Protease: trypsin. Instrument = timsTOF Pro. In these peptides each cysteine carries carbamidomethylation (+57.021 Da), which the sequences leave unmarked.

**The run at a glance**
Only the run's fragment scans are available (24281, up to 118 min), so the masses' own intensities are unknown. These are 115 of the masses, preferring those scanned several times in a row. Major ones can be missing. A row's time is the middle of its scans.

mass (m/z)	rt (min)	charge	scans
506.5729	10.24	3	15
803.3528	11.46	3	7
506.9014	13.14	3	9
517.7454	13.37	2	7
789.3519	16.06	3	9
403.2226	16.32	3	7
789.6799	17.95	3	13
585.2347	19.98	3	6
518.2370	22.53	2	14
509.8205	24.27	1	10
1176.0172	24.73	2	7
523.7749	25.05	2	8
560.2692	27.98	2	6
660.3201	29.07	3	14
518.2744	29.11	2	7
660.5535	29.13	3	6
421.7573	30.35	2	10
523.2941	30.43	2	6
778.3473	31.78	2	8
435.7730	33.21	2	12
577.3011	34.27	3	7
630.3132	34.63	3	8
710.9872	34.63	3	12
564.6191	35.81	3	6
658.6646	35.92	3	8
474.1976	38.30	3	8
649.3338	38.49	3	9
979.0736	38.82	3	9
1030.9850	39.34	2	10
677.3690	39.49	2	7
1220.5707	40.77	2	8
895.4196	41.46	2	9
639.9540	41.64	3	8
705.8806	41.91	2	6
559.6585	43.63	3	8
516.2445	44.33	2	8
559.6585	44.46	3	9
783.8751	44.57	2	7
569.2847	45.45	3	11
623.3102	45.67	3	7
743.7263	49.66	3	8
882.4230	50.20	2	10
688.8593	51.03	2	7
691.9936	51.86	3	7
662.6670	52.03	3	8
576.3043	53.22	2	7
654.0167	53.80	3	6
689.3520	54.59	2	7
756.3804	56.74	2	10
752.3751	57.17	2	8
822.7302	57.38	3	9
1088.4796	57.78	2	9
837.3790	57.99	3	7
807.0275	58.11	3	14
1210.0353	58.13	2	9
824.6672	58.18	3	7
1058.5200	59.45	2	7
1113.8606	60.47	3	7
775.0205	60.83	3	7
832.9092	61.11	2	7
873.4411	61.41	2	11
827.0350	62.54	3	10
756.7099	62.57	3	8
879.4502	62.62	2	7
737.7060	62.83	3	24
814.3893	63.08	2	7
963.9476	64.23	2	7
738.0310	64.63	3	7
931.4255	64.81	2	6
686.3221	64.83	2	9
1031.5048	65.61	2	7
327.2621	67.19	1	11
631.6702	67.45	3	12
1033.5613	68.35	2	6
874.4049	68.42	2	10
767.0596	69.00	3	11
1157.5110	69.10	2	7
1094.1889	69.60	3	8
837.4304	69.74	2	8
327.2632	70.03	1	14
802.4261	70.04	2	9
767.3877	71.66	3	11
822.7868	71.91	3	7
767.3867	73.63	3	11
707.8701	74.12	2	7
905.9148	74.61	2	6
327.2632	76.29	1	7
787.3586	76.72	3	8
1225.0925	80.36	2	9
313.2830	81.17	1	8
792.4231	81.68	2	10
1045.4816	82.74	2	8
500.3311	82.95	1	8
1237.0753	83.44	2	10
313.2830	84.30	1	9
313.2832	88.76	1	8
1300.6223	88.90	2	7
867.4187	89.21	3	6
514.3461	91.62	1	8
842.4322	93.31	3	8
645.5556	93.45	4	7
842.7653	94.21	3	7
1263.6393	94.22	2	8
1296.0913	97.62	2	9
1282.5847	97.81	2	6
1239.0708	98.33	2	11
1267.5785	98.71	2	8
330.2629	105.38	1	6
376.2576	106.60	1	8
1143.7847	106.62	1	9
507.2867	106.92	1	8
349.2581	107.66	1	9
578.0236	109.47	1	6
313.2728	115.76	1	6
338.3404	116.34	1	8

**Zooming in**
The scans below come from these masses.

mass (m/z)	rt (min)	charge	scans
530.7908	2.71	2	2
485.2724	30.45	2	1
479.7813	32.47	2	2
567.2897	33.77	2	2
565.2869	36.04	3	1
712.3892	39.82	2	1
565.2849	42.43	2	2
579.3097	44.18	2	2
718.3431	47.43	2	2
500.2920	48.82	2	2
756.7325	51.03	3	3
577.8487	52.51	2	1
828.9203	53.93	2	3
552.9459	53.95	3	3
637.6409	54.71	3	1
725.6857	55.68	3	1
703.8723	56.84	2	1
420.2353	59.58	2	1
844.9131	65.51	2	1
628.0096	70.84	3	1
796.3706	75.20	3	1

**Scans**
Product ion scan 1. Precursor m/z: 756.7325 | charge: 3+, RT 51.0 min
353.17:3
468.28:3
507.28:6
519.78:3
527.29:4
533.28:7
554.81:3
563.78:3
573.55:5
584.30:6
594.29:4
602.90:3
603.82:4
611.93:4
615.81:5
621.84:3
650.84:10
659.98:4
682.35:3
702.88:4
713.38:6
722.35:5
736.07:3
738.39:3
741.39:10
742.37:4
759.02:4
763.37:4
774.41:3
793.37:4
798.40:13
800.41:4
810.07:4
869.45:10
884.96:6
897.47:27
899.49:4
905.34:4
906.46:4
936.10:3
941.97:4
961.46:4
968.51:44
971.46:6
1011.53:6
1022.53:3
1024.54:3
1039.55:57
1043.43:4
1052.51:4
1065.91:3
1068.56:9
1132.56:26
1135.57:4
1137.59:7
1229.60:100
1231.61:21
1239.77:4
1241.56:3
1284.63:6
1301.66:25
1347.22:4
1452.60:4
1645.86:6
Peaks accounted for: 594.29 (y5) | 722.35 (y6 +Q) | 793.37 (y7 +A) | 906.46 (y8 +I) | 1132.56 (y10 +PE) | 1229.60 (y11 +P) | 650.84 (y12^2 +A) | 741.39 (b7) | 798.40 (b8 +G) | 897.47 (b9 +V) | 968.51 (b10 +A) | 1039.55 (b11 +A) | 738.39 (b15^2) | 353.17 (y6-NH3^2) | 1068.56 (y21-NH3^2) | 1022.53 (b11-NH3) | 1052.51 (b21-H2O^2)
Peptide: DALREGVGVAAPPEIAQQM[+15.9949]TAK, 90%

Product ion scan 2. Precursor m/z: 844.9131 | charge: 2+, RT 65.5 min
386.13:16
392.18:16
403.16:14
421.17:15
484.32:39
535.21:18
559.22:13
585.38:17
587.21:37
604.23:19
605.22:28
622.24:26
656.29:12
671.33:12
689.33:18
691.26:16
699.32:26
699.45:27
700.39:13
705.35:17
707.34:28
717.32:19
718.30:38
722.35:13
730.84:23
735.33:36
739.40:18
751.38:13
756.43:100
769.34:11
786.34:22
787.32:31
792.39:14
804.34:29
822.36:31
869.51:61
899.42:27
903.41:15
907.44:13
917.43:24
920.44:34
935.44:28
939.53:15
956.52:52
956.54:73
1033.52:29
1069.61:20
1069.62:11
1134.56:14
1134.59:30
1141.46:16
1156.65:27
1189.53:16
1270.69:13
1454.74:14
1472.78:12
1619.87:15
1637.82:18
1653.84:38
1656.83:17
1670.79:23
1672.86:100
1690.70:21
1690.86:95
Peaks accounted for: 705.35 (y6) | 792.39 (y7 +S) | 920.44 (y8 +Q) | 1033.52 (y9 +I) | 1134.59 (y10 +T) | 392.18 (b3 +VEY) | 656.29 (b5 +YT) | 903.41 (y8-NH3) | 722.35 (y12-NH3^2)
Peptide: VEYYTIQSGDSLWK, 90%

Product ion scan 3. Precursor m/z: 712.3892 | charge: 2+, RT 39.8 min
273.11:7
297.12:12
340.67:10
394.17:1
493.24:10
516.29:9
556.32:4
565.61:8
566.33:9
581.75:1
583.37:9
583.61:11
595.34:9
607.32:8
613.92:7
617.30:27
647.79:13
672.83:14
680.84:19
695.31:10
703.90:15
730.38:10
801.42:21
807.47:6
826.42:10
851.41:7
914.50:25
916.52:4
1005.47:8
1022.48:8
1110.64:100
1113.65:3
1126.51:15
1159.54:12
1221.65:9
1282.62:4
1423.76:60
Peaks accounted for: 617.30 (y7) | 730.38 (y8 +I) | 801.42 (y9 +A) | 914.50 (y10 +L) | 1110.64 (y12 +PV) | 807.47 (b8) | 1221.65 (y13-NH3) | 297.12 (b3-NH3) | 394.17 (b4-NH3) | 493.24 (b5-NH3) | 1423.76 (precursor)
Peptide: QGQPVLAIGSPGGSR, 90%

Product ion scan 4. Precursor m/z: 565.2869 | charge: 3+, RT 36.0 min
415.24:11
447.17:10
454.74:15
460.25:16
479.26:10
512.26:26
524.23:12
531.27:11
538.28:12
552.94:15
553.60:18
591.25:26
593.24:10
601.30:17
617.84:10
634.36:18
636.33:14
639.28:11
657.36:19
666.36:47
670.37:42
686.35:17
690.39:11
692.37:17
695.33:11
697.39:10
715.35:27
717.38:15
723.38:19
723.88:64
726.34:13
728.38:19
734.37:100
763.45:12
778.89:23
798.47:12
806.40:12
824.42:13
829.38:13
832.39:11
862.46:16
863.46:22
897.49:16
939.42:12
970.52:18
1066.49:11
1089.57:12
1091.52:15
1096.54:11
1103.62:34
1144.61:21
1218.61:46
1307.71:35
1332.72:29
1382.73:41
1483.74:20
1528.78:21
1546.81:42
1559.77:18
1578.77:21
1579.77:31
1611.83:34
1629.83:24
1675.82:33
Peaks accounted for: 524.23 (y4) | 734.37 (y6 +PL) | 862.46 (y7 +K) | 1103.62 (y9 +LQ) | 1218.61 (y10 +D) | 666.36 (y11^2 +L) | 723.38 (y12^2 +N) | 1546.81 (y13 +T) | 591.25 (b5) | 832.39 (b7 +LQ) | 670.37 (y6-CH4SO) | 798.47 (y7-CH4SO) | 601.30 (y10-NH3^2) | 634.36 (y11-CH4SO^2) | 657.36 (y11-H2O^2) | 1528.78 (y13-H2O) | 1483.74 (b13-CH4SO)
Peptide: M[+15.9949]TNLDLQKPLETM[+15.9949]K, 99%

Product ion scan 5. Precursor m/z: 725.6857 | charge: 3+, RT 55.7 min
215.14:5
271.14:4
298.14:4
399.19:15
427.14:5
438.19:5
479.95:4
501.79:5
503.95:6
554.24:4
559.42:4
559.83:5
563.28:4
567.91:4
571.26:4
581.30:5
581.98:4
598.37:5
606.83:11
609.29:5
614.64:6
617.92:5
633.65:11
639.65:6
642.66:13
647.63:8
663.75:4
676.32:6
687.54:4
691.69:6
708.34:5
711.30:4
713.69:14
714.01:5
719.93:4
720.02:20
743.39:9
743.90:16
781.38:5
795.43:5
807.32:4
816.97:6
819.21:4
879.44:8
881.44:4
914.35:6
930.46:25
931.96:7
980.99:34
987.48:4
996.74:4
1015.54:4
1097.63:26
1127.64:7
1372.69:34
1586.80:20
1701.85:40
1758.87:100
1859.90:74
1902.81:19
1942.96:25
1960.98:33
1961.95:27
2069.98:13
Peaks accounted for: 1097.63 (y9) | 606.83 (y10^2 +D) | 1372.69 (y11 +C) | 743.39 (y12^2 +L) | 1586.80 (y13 +T) | 1701.85 (y14 +D) | 1758.87 (y15 +G) | 1859.90 (y16 +T) | 930.46 (y16^2) | 1960.98 (y17 +T) | 980.99 (y17^2) | 1942.96 (y17-H2O) | 298.14 (b3-H2O) | 399.19 (b4-H2O) | 720.02 (precursor-NH3^3) | 215.14 (TL internal) | 743.90 (y12^2+i)
Peptide: DVTTGDTLCDPNSRIILER, 90%

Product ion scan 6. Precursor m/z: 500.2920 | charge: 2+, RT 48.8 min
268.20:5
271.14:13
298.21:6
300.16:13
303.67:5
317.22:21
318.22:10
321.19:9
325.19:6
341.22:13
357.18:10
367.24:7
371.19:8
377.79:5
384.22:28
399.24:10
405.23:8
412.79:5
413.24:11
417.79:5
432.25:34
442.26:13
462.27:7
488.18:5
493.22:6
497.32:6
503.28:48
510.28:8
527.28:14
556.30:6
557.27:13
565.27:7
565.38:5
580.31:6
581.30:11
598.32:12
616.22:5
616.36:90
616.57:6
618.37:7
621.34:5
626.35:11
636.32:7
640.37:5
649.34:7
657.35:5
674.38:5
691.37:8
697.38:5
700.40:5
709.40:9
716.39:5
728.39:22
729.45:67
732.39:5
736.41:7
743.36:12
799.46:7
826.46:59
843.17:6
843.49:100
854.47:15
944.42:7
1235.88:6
Peaks accounted for: 317.22 (y3 +AVK) | 432.25 (y4 +D) | 503.28 (y5 +A) | 616.36 (y6 +L) | 729.45 (y7 +I) | 843.49 (y8 +N) | 271.14 (b3 +GVN) | 384.22 (b4 +I) | 497.32 (b5 +L) | 826.46 (y8-NH3) | 413.24 (y8-H2O^2) | 736.41 (b8-H2O) | 300.16 (LAD internal) | 341.22 (NIL internal) | 371.19 (LADA internal)
Peptide: GVNILADAVK, 60%; or GVNLLADAVK, 35%

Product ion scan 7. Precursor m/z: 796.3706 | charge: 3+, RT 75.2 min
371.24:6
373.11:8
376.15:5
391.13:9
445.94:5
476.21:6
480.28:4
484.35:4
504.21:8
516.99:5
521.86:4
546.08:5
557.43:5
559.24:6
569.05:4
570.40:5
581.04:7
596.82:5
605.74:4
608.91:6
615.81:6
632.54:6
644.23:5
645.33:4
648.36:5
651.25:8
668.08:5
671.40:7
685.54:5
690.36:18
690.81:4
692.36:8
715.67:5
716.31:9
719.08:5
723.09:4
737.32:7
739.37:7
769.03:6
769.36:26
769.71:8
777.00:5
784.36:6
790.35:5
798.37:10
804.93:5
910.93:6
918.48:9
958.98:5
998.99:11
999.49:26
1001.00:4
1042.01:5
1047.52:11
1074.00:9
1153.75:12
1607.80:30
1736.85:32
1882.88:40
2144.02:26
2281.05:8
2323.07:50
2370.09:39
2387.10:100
Peaks accounted for: 371.24 (y3 +PVR) | 690.36 (y6 +FGD) | 1607.80 (y14) | 1736.85 (y15 +E) | 998.99 (y17^2 +LM[+15.9949]) | 2144.02 (y18 +M[+15.9949]) | 391.13 (b4) | 504.21 (b5 +L) | 651.25 (b6 +M[+15.9949]) | 373.11 (b4-H2O) | 605.74 (b11-H2O^2) | 790.35 (precursor-H2O^3) | 2387.10 (precursor) | 999.49 (y17^2+i)
Peptide: DGAM[+15.9949]LM[+15.9949]EPVDHIELNFGDPVR, 90%

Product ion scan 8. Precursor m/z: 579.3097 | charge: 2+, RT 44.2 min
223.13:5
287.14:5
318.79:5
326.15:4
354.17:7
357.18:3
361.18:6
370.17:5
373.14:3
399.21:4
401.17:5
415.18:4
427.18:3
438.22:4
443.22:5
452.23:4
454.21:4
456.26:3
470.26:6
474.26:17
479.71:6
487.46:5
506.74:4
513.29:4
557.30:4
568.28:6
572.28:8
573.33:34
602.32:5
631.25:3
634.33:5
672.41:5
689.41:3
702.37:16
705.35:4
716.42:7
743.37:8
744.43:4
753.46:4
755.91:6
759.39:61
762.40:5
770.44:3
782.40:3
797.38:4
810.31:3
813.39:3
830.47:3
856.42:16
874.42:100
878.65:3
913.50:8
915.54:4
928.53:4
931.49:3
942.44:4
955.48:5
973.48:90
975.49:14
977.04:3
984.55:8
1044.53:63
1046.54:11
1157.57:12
Peaks accounted for: 361.18 (y3 +EGR) | 474.26 (y4 +L) | 573.33 (y5 +V) | 702.37 (y6 +E) | 759.39 (y7 +G) | 874.42 (y8 +D) | 973.48 (y9 +V) | 1044.53 (y10 +A) | 399.21 (b4) | 456.26 (y4-H2O) | 856.42 (y8-H2O) | 955.48 (y9-H2O) | 401.17 (VDGE internal)
Peptide: IAVDGEVLEGR, 99%

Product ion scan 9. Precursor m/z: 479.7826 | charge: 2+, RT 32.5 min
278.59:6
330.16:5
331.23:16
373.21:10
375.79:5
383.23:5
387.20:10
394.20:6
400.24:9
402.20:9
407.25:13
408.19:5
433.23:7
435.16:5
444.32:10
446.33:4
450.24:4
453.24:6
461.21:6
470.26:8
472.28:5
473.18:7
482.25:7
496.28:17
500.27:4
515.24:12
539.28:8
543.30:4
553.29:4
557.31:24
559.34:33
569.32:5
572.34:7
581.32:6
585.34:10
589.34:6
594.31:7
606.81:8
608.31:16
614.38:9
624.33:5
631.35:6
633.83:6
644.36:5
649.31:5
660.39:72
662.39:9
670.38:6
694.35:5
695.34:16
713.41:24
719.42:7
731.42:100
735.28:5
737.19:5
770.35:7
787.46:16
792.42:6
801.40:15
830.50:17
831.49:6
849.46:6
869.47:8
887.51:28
Peaks accounted for: 331.23 (y3 +IAK) | 444.32 (y4 +I) | 559.34 (y5 +D) | 660.39 (y6 +T) | 731.42 (y7 +A) | 830.50 (y8 +V) | 887.51 (y9 +G) | 515.24 (b6) | 713.41 (y7-H2O) | 330.16 (TDI internal)
Peptide: AGVATDIIAK, 99%

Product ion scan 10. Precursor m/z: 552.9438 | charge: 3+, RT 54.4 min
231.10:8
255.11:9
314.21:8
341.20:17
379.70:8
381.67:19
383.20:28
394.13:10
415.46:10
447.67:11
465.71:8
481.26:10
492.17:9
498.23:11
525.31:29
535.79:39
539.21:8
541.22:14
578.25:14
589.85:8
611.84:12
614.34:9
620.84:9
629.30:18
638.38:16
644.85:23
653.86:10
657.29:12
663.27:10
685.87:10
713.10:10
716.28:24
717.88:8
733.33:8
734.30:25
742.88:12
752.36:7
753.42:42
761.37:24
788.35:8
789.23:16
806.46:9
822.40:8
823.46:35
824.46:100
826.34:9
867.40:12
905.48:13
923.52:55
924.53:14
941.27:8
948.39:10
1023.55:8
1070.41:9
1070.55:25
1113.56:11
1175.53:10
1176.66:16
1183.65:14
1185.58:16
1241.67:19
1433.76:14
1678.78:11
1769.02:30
Peaks accounted for: 341.20 (y3 +GHK) | 525.31 (y5 +IA) | 753.42 (y7 +DI) | 824.46 (y8 +A) | 923.52 (y9 +V) | 1070.55 (y10 +M[+15.9949]) | 535.79 (y10^2) | 1183.65 (y11 +I) | 620.84 (y12^2 +G) | 734.30 (b7) | 806.46 (y8-H2O) | 611.84 (y12-H2O^2) | 716.28 (b7-H2O)
Peptide: ASEEGIM[+15.9949]VADIIAGHK, 99%

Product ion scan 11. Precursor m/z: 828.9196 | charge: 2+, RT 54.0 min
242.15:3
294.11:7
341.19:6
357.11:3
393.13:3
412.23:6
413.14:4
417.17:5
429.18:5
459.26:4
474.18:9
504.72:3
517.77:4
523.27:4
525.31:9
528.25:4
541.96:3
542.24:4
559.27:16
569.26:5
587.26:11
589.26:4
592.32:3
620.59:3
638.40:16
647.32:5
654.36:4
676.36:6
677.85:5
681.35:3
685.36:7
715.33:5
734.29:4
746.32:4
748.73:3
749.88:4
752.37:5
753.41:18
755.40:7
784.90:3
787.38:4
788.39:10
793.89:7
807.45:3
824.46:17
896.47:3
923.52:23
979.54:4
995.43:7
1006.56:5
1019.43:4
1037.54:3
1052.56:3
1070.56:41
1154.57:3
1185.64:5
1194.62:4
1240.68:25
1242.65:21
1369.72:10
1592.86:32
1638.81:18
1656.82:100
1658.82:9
Same neutral mass as scan 10, in a different charge state and at about the same time. The peaks in common include that scan's b7, y3, y5, y7, y8, y9 and y10.
Peaks accounted for: 341.19 (y3 +GHK) | 412.23 (y4 +A) | 525.31 (y5 +I) | 638.40 (y6 +I) | 753.41 (y7 +D) | 824.46 (y8 +A) | 923.52 (y9 +V) | 1070.56 (y10 +M[+15.9949]) | 592.32 (y11^2 +I) | 1240.68 (y12 +G) | 1369.72 (y13 +E) | 685.36 (y13^2) | 749.88 (y14^2 +E) | 417.17 (b4) | 474.18 (b5 +G) | 587.26 (b6 +I) | 734.29 (b7 +M[+15.9949]) | 1019.43 (b10 +VAD) | 1006.56 (y10-CH4SO) | 1052.56 (y10-H2O) | 676.36 (y13-H2O^2) | 784.90 (y15-NH3^2) | 569.26 (b6-H2O) | 1656.82 (precursor) | 242.15 (IAG internal)
Peptide: ASEEGIM[+15.9949]VADIIAGHK, 99%

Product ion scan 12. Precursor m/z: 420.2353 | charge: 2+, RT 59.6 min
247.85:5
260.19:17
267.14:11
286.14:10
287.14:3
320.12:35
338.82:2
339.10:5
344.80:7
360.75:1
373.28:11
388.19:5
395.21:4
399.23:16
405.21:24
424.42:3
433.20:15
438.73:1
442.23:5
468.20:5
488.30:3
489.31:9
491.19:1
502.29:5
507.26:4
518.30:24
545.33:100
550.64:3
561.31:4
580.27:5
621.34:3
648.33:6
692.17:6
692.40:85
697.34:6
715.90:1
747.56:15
Peaks accounted for: 260.19 (y2 +IK) | 373.28 (y3 +L) | 488.30 (y4 +D) | 545.33 (y5 +G) | 692.40 (y6 +F) | 580.27 (b5) | 267.14 (a2) | 320.12 (FGD internal) | 433.20 (FGDL internal)
Peptide: FFGDLIK, 99%

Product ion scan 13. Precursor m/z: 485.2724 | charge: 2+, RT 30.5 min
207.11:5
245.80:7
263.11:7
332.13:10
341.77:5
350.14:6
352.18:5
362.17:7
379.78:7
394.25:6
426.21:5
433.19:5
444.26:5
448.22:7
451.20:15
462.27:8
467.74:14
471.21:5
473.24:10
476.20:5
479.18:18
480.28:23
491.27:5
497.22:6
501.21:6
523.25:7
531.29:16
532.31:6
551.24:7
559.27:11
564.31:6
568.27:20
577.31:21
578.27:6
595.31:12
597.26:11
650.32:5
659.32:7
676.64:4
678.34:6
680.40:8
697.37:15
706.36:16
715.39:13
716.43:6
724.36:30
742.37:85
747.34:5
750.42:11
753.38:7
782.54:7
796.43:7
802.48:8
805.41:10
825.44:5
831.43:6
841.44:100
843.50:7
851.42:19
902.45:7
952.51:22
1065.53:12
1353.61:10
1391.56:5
Peaks accounted for: 480.28 (y4) | 595.31 (y5 +D) | 742.37 (y6 +F) | 841.44 (y7 +V) | 577.31 (b5) | 724.36 (b6 +F) | 462.27 (y4-H2O) | 578.27 (y5-NH3) | 473.24 (b4-NH3) | 706.36 (b6-H2O) | 805.41 (b7-H2O)
Peptide: KVFDSFVK, 99%

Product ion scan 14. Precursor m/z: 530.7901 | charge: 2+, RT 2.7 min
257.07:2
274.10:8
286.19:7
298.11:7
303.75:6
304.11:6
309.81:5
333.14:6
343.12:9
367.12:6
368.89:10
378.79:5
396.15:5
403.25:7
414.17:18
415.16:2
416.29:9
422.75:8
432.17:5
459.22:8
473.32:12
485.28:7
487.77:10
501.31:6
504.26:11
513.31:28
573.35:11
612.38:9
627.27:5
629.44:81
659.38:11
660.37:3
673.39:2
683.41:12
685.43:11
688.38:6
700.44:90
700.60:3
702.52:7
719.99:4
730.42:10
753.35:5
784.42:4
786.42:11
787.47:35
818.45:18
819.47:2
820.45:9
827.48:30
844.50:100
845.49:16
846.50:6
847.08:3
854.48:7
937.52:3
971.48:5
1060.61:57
Peaks accounted for: 416.29 (y3 +LRK) | 473.32 (y4 +G) | 700.44 (y7 +AVG) | 787.47 (y8 +S) | 844.50 (y9 +G) | 422.75 (y9^2) | 274.10 (b3 +SEG) | 432.17 (b5 +SA) | 286.19 (y2-NH3) | 513.31 (y5-NH3) | 612.38 (y6-NH3) | 683.41 (y7-NH3) | 827.48 (y9-NH3) | 343.12 (b4-H2O) | 627.27 (b8-H2O)
Peptide: SEGSAVGGLRK, 99%

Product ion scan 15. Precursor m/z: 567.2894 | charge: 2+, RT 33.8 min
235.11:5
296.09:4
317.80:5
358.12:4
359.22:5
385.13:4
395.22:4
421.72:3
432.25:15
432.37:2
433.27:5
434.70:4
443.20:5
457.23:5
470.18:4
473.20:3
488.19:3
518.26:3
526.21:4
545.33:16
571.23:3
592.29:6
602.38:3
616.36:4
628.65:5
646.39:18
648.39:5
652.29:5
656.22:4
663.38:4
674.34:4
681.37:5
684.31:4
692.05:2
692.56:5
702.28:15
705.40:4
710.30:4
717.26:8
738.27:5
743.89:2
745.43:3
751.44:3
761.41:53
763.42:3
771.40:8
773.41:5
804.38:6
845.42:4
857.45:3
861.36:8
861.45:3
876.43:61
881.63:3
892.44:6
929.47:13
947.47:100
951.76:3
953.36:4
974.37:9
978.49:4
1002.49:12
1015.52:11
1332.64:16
Peaks accounted for: 432.25 (y4) | 545.33 (y5 +L) | 646.39 (y6 +T) | 761.41 (y7 +D) | 876.43 (y8 +D) | 947.47 (y9 +A) | 488.19 (b5) | 929.47 (y9-H2O) | 470.18 (b5-H2O) | 571.23 (b6-H2O) | 684.31 (b7-H2O)
Peptide: SVADDTLSVAR, 99%

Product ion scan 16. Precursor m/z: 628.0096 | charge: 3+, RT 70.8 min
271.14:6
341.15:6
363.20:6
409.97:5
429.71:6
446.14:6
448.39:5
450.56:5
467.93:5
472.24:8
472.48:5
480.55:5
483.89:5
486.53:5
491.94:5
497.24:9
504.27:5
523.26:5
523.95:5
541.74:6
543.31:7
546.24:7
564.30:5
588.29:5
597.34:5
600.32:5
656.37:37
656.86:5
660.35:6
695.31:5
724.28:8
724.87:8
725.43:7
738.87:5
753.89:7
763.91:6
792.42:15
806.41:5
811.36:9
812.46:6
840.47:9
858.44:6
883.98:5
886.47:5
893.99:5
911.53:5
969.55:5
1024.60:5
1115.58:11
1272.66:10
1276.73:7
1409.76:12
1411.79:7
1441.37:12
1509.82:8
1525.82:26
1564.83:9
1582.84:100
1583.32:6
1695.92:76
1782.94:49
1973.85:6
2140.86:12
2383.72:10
Peaks accounted for: 504.27 (y5) | 858.44 (y8 +PQE) | 429.71 (y8^2) | 564.30 (y10^2 +RI) | 656.37 (y12^2 +LA) | 1525.82 (y14 +DV) | 1582.84 (y15 +G) | 1695.92 (y16 +I) | 1782.94 (y17 +S) | 472.24 (b5) | 911.53 (b9) | 1024.60 (b10 +I) | 1564.83 (y15-H2O)
Peptide: VSIGDVLARIPQEGSVNK, 99%

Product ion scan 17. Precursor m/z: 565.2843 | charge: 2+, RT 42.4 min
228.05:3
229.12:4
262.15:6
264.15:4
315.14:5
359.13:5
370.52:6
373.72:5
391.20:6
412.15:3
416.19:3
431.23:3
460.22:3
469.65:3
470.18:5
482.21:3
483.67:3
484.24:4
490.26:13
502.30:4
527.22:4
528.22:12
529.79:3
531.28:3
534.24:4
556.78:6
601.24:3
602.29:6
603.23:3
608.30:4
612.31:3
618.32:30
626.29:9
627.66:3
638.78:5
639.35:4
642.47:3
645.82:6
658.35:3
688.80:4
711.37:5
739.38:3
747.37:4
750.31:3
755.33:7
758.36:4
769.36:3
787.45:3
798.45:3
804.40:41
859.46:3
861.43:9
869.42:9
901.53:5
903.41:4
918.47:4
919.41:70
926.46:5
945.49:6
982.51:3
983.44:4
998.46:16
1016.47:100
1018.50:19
Peaks accounted for: 262.15 (y2 +SR) | 391.20 (y3 +E) | 490.26 (y4 +V) | 618.32 (y5 +Q) | 804.40 (y6 +W) | 919.41 (y7 +D) | 460.22 (y7^2) | 1016.47 (y8 +P) | 739.38 (b6) | 998.46 (y8-H2O) | 556.78 (precursor-NH3^2) | 229.12 (VE internal) | 315.14 (WQ internal) | 527.22 (PDWQ internal) | 626.29 (PDWQV internal) | 755.33 (PDWQVE internal)
Peptide: LPDWQVESR, 99%

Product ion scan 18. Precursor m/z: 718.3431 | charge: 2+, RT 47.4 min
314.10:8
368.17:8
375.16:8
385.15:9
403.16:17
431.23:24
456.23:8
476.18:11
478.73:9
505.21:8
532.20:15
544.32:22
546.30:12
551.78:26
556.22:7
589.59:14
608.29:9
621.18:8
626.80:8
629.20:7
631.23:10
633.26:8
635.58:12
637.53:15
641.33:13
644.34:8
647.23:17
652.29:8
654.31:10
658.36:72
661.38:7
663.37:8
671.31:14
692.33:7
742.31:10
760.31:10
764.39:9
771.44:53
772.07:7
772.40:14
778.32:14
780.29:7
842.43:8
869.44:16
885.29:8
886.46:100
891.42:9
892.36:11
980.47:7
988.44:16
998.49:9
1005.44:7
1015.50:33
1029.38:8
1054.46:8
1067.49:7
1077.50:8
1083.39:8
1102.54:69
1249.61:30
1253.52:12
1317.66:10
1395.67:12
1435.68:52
Peaks accounted for: 431.23 (y3 +QQR) | 544.32 (y4 +L) | 658.36 (y5 +N) | 771.44 (y6 +L) | 886.46 (y7 +D) | 1015.50 (y8 +E) | 1102.54 (y9 +S) | 551.78 (y9^2) | 1249.61 (y10 +F) | 778.32 (b7) | 892.36 (b8 +N) | 1005.44 (b9 +L) | 641.33 (y5-NH3) | 869.44 (y7-NH3) | 998.49 (y8-NH3) | 403.16 (b4-H2O) | 532.20 (b5-H2O) | 647.23 (b6-H2O) | 760.31 (b7-H2O) | 1435.68 (precursor)
Peptide: EGFSEDLNLQQR, 99%

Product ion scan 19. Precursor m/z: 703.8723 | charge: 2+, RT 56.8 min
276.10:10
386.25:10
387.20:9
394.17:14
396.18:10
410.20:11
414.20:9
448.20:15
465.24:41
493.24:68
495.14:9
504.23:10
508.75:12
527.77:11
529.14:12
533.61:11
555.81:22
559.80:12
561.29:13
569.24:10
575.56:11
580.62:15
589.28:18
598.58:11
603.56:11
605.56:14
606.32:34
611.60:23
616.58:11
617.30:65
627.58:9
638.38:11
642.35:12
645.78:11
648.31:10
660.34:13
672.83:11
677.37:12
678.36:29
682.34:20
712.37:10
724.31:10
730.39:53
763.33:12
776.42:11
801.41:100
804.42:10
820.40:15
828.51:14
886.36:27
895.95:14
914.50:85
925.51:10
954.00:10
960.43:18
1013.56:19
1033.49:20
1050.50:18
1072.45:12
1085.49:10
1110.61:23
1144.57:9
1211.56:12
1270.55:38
Compared with scan 3, this peptide measures about 17.03 Da lighter. The peaks in common include scan 3's y7, y8, y9 and y10.
Peaks accounted for: 617.30 (y7) | 730.39 (y8 +I) | 801.41 (y9 +A) | 914.50 (y10 +L) | 1013.56 (y11 +V) | 1110.61 (y12 +P) | 555.81 (y12^2) | 394.17 (b4) | 493.24 (b5 +V) | 606.32 (b6 +L) | 677.37 (b7 +A) | 712.37 (y8-H2O) | 660.34 (b7-NH3) | 465.24 (a5)
Peptide: [-17.0265]-QGQPVLAIGSPGGSR, 90%

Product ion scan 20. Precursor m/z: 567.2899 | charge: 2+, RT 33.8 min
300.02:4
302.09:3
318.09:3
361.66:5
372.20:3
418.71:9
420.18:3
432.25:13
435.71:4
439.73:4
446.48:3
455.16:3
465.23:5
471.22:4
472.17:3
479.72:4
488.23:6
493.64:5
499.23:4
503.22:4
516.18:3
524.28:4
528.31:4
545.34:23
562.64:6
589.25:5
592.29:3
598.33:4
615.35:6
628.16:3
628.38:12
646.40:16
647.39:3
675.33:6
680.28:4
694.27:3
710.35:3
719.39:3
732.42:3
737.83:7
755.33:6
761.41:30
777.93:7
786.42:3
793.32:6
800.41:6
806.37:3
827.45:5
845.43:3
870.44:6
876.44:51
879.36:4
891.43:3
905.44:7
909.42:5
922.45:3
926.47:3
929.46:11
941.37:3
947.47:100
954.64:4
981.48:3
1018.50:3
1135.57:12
Same precursor as scan 15 and at about the same time. Shared peaks include that scan's y4, y5, y6, y7, y8 and y9.
Peaks accounted for: 432.25 (y4) | 545.34 (y5 +L) | 646.40 (y6 +T) | 761.41 (y7 +D) | 876.44 (y8 +D) | 947.47 (y9 +A) | 589.25 (b6) | 528.31 (y5-NH3) | 628.38 (y6-H2O) | 372.20 (y7-H2O^2) | 929.46 (y9-H2O) | 465.23 (y9-H2O^2) | 870.44 (b9-H2O)
Peptide: SVADDTLSVAR, 99%

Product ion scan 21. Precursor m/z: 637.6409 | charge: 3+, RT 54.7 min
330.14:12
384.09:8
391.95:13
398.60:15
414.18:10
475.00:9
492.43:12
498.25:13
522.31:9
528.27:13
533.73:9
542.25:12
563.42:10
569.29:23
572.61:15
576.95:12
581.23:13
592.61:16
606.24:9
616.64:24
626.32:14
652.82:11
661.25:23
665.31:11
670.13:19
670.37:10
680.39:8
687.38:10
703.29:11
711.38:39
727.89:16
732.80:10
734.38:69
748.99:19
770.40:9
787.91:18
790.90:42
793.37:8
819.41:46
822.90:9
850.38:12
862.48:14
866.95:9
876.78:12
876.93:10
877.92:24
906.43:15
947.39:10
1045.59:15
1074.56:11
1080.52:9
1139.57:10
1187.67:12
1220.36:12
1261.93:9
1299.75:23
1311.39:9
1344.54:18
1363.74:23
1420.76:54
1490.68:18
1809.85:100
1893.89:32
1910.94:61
Peaks accounted for: 522.31 (y4) | 734.38 (y6 +PD) | 862.48 (y7 +K) | 569.29 (y9^2 +M[+15.9949]Q) | 1363.74 (y11 +LL) | 1420.76 (y12 +G) | 790.90 (y13^2 +C) | 819.41 (y14^2 +G) | 876.93 (y15^2 +D) | 1809.85 (y16 +G) | 661.25 (b7)
Peptide: TGDGCGLLM[+15.9949]QKPDSFLR, 99%

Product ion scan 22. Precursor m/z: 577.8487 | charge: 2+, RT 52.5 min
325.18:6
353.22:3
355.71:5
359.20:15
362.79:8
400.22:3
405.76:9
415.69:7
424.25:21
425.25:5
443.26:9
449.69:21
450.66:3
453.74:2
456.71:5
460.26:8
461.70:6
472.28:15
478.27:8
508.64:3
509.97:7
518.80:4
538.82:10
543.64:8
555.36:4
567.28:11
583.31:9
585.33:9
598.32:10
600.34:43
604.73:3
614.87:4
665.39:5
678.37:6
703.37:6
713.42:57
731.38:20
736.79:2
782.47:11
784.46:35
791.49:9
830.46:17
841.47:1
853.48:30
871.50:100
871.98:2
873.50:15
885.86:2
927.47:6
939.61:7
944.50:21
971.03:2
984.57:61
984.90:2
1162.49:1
Peaks accounted for: 359.20 (y3 +SPR) | 472.28 (y4 +I) | 600.34 (y5 +Q) | 713.42 (y6 +L) | 784.46 (y7 +A) | 871.50 (y8 +S) | 984.57 (y9 +L) | 555.36 (b6) | 583.31 (y5-NH3) | 853.48 (y8-H2O) | 353.22 (b4-H2O) | 424.25 (b5-H2O) | 665.39 (b7-H2O) | 400.22 (SALQ internal)
Peptide: AVLSALQISPR, 99%

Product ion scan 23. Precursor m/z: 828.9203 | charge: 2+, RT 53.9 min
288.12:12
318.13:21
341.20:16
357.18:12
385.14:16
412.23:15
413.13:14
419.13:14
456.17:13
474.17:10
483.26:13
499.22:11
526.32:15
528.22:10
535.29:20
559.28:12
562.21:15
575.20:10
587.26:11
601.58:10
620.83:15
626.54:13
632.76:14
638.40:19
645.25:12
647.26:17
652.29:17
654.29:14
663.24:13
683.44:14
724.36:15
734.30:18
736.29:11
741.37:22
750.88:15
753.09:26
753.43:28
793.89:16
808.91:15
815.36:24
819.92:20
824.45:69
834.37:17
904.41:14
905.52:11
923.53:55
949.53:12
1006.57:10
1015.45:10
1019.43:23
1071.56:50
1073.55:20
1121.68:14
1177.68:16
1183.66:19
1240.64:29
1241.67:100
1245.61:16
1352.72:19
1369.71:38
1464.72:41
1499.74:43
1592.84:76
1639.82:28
Same precursor as scan 11 and at about the same time. The peaks in common include that scan's b7, b10, y3, y4, y6, y8, y9 and y13.
Peaks accounted for: 341.20 (y3 +GHK) | 412.23 (y4 +A) | 638.40 (y6 +II) | 753.43 (y7 +D) | 824.45 (y8 +A) | 923.53 (y9 +V) | 1183.66 (y11 +IM[+15.9949]) | 1369.71 (y13 +EG) | 288.12 (b3 +ASE) | 474.17 (b5 +EG) | 587.26 (b6 +I) | 734.30 (b7 +M[+15.9949]) | 904.41 (b9 +VA) | 1019.43 (b10 +D) | 1245.61 (b12 +II) | 905.52 (y9-H2O) | 1006.57 (y10-CH4SO) | 741.37 (y14-NH3^2) | 456.17 (b5-H2O) | 815.36 (b8-H2O) | 819.92 (precursor-H2O^2)
Peptide: ASEEGIM[+15.9949]VADIIAGHK, 99%

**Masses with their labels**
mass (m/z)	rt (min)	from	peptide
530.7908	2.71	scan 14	SEGSAVGGLRK
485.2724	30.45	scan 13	KVFDSFVK
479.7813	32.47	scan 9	AGVATDIIAK
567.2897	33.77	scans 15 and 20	SVADDTLSVAR
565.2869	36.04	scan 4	M[+15.9949]TNLDLQKPLETM[+15.9949]K
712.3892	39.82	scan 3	QGQPVLAIGSPGGSR
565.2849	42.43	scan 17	LPDWQVESR
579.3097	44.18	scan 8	IAVDGEVLEGR
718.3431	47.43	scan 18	EGFSEDLNLQQR
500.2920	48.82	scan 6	GVNILADAVK (I or L uncertain)
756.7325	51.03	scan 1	DALREGVGVAAPPEIAQQM[+15.9949]TAK
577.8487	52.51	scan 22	AVLSALQISPR
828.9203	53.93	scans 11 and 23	ASEEGIM[+15.9949]VADIIAGHK
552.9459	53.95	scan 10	ASEEGIM[+15.9949]VADIIAGHK
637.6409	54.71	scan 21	TGDGCGLLM[+15.9949]QKPDSFLR
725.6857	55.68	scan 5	DVTTGDTLCDPNSRIILER
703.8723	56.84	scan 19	[-17.0265]-QGQPVLAIGSPGGSR
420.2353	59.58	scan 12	FFGDLIK
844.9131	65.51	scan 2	VEYYTIQSGDSLWK
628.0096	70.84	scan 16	VSIGDVLARIPQEGSVNK
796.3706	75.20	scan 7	DGAM[+15.9949]LM[+15.9949]EPVDHIELNFGDPVR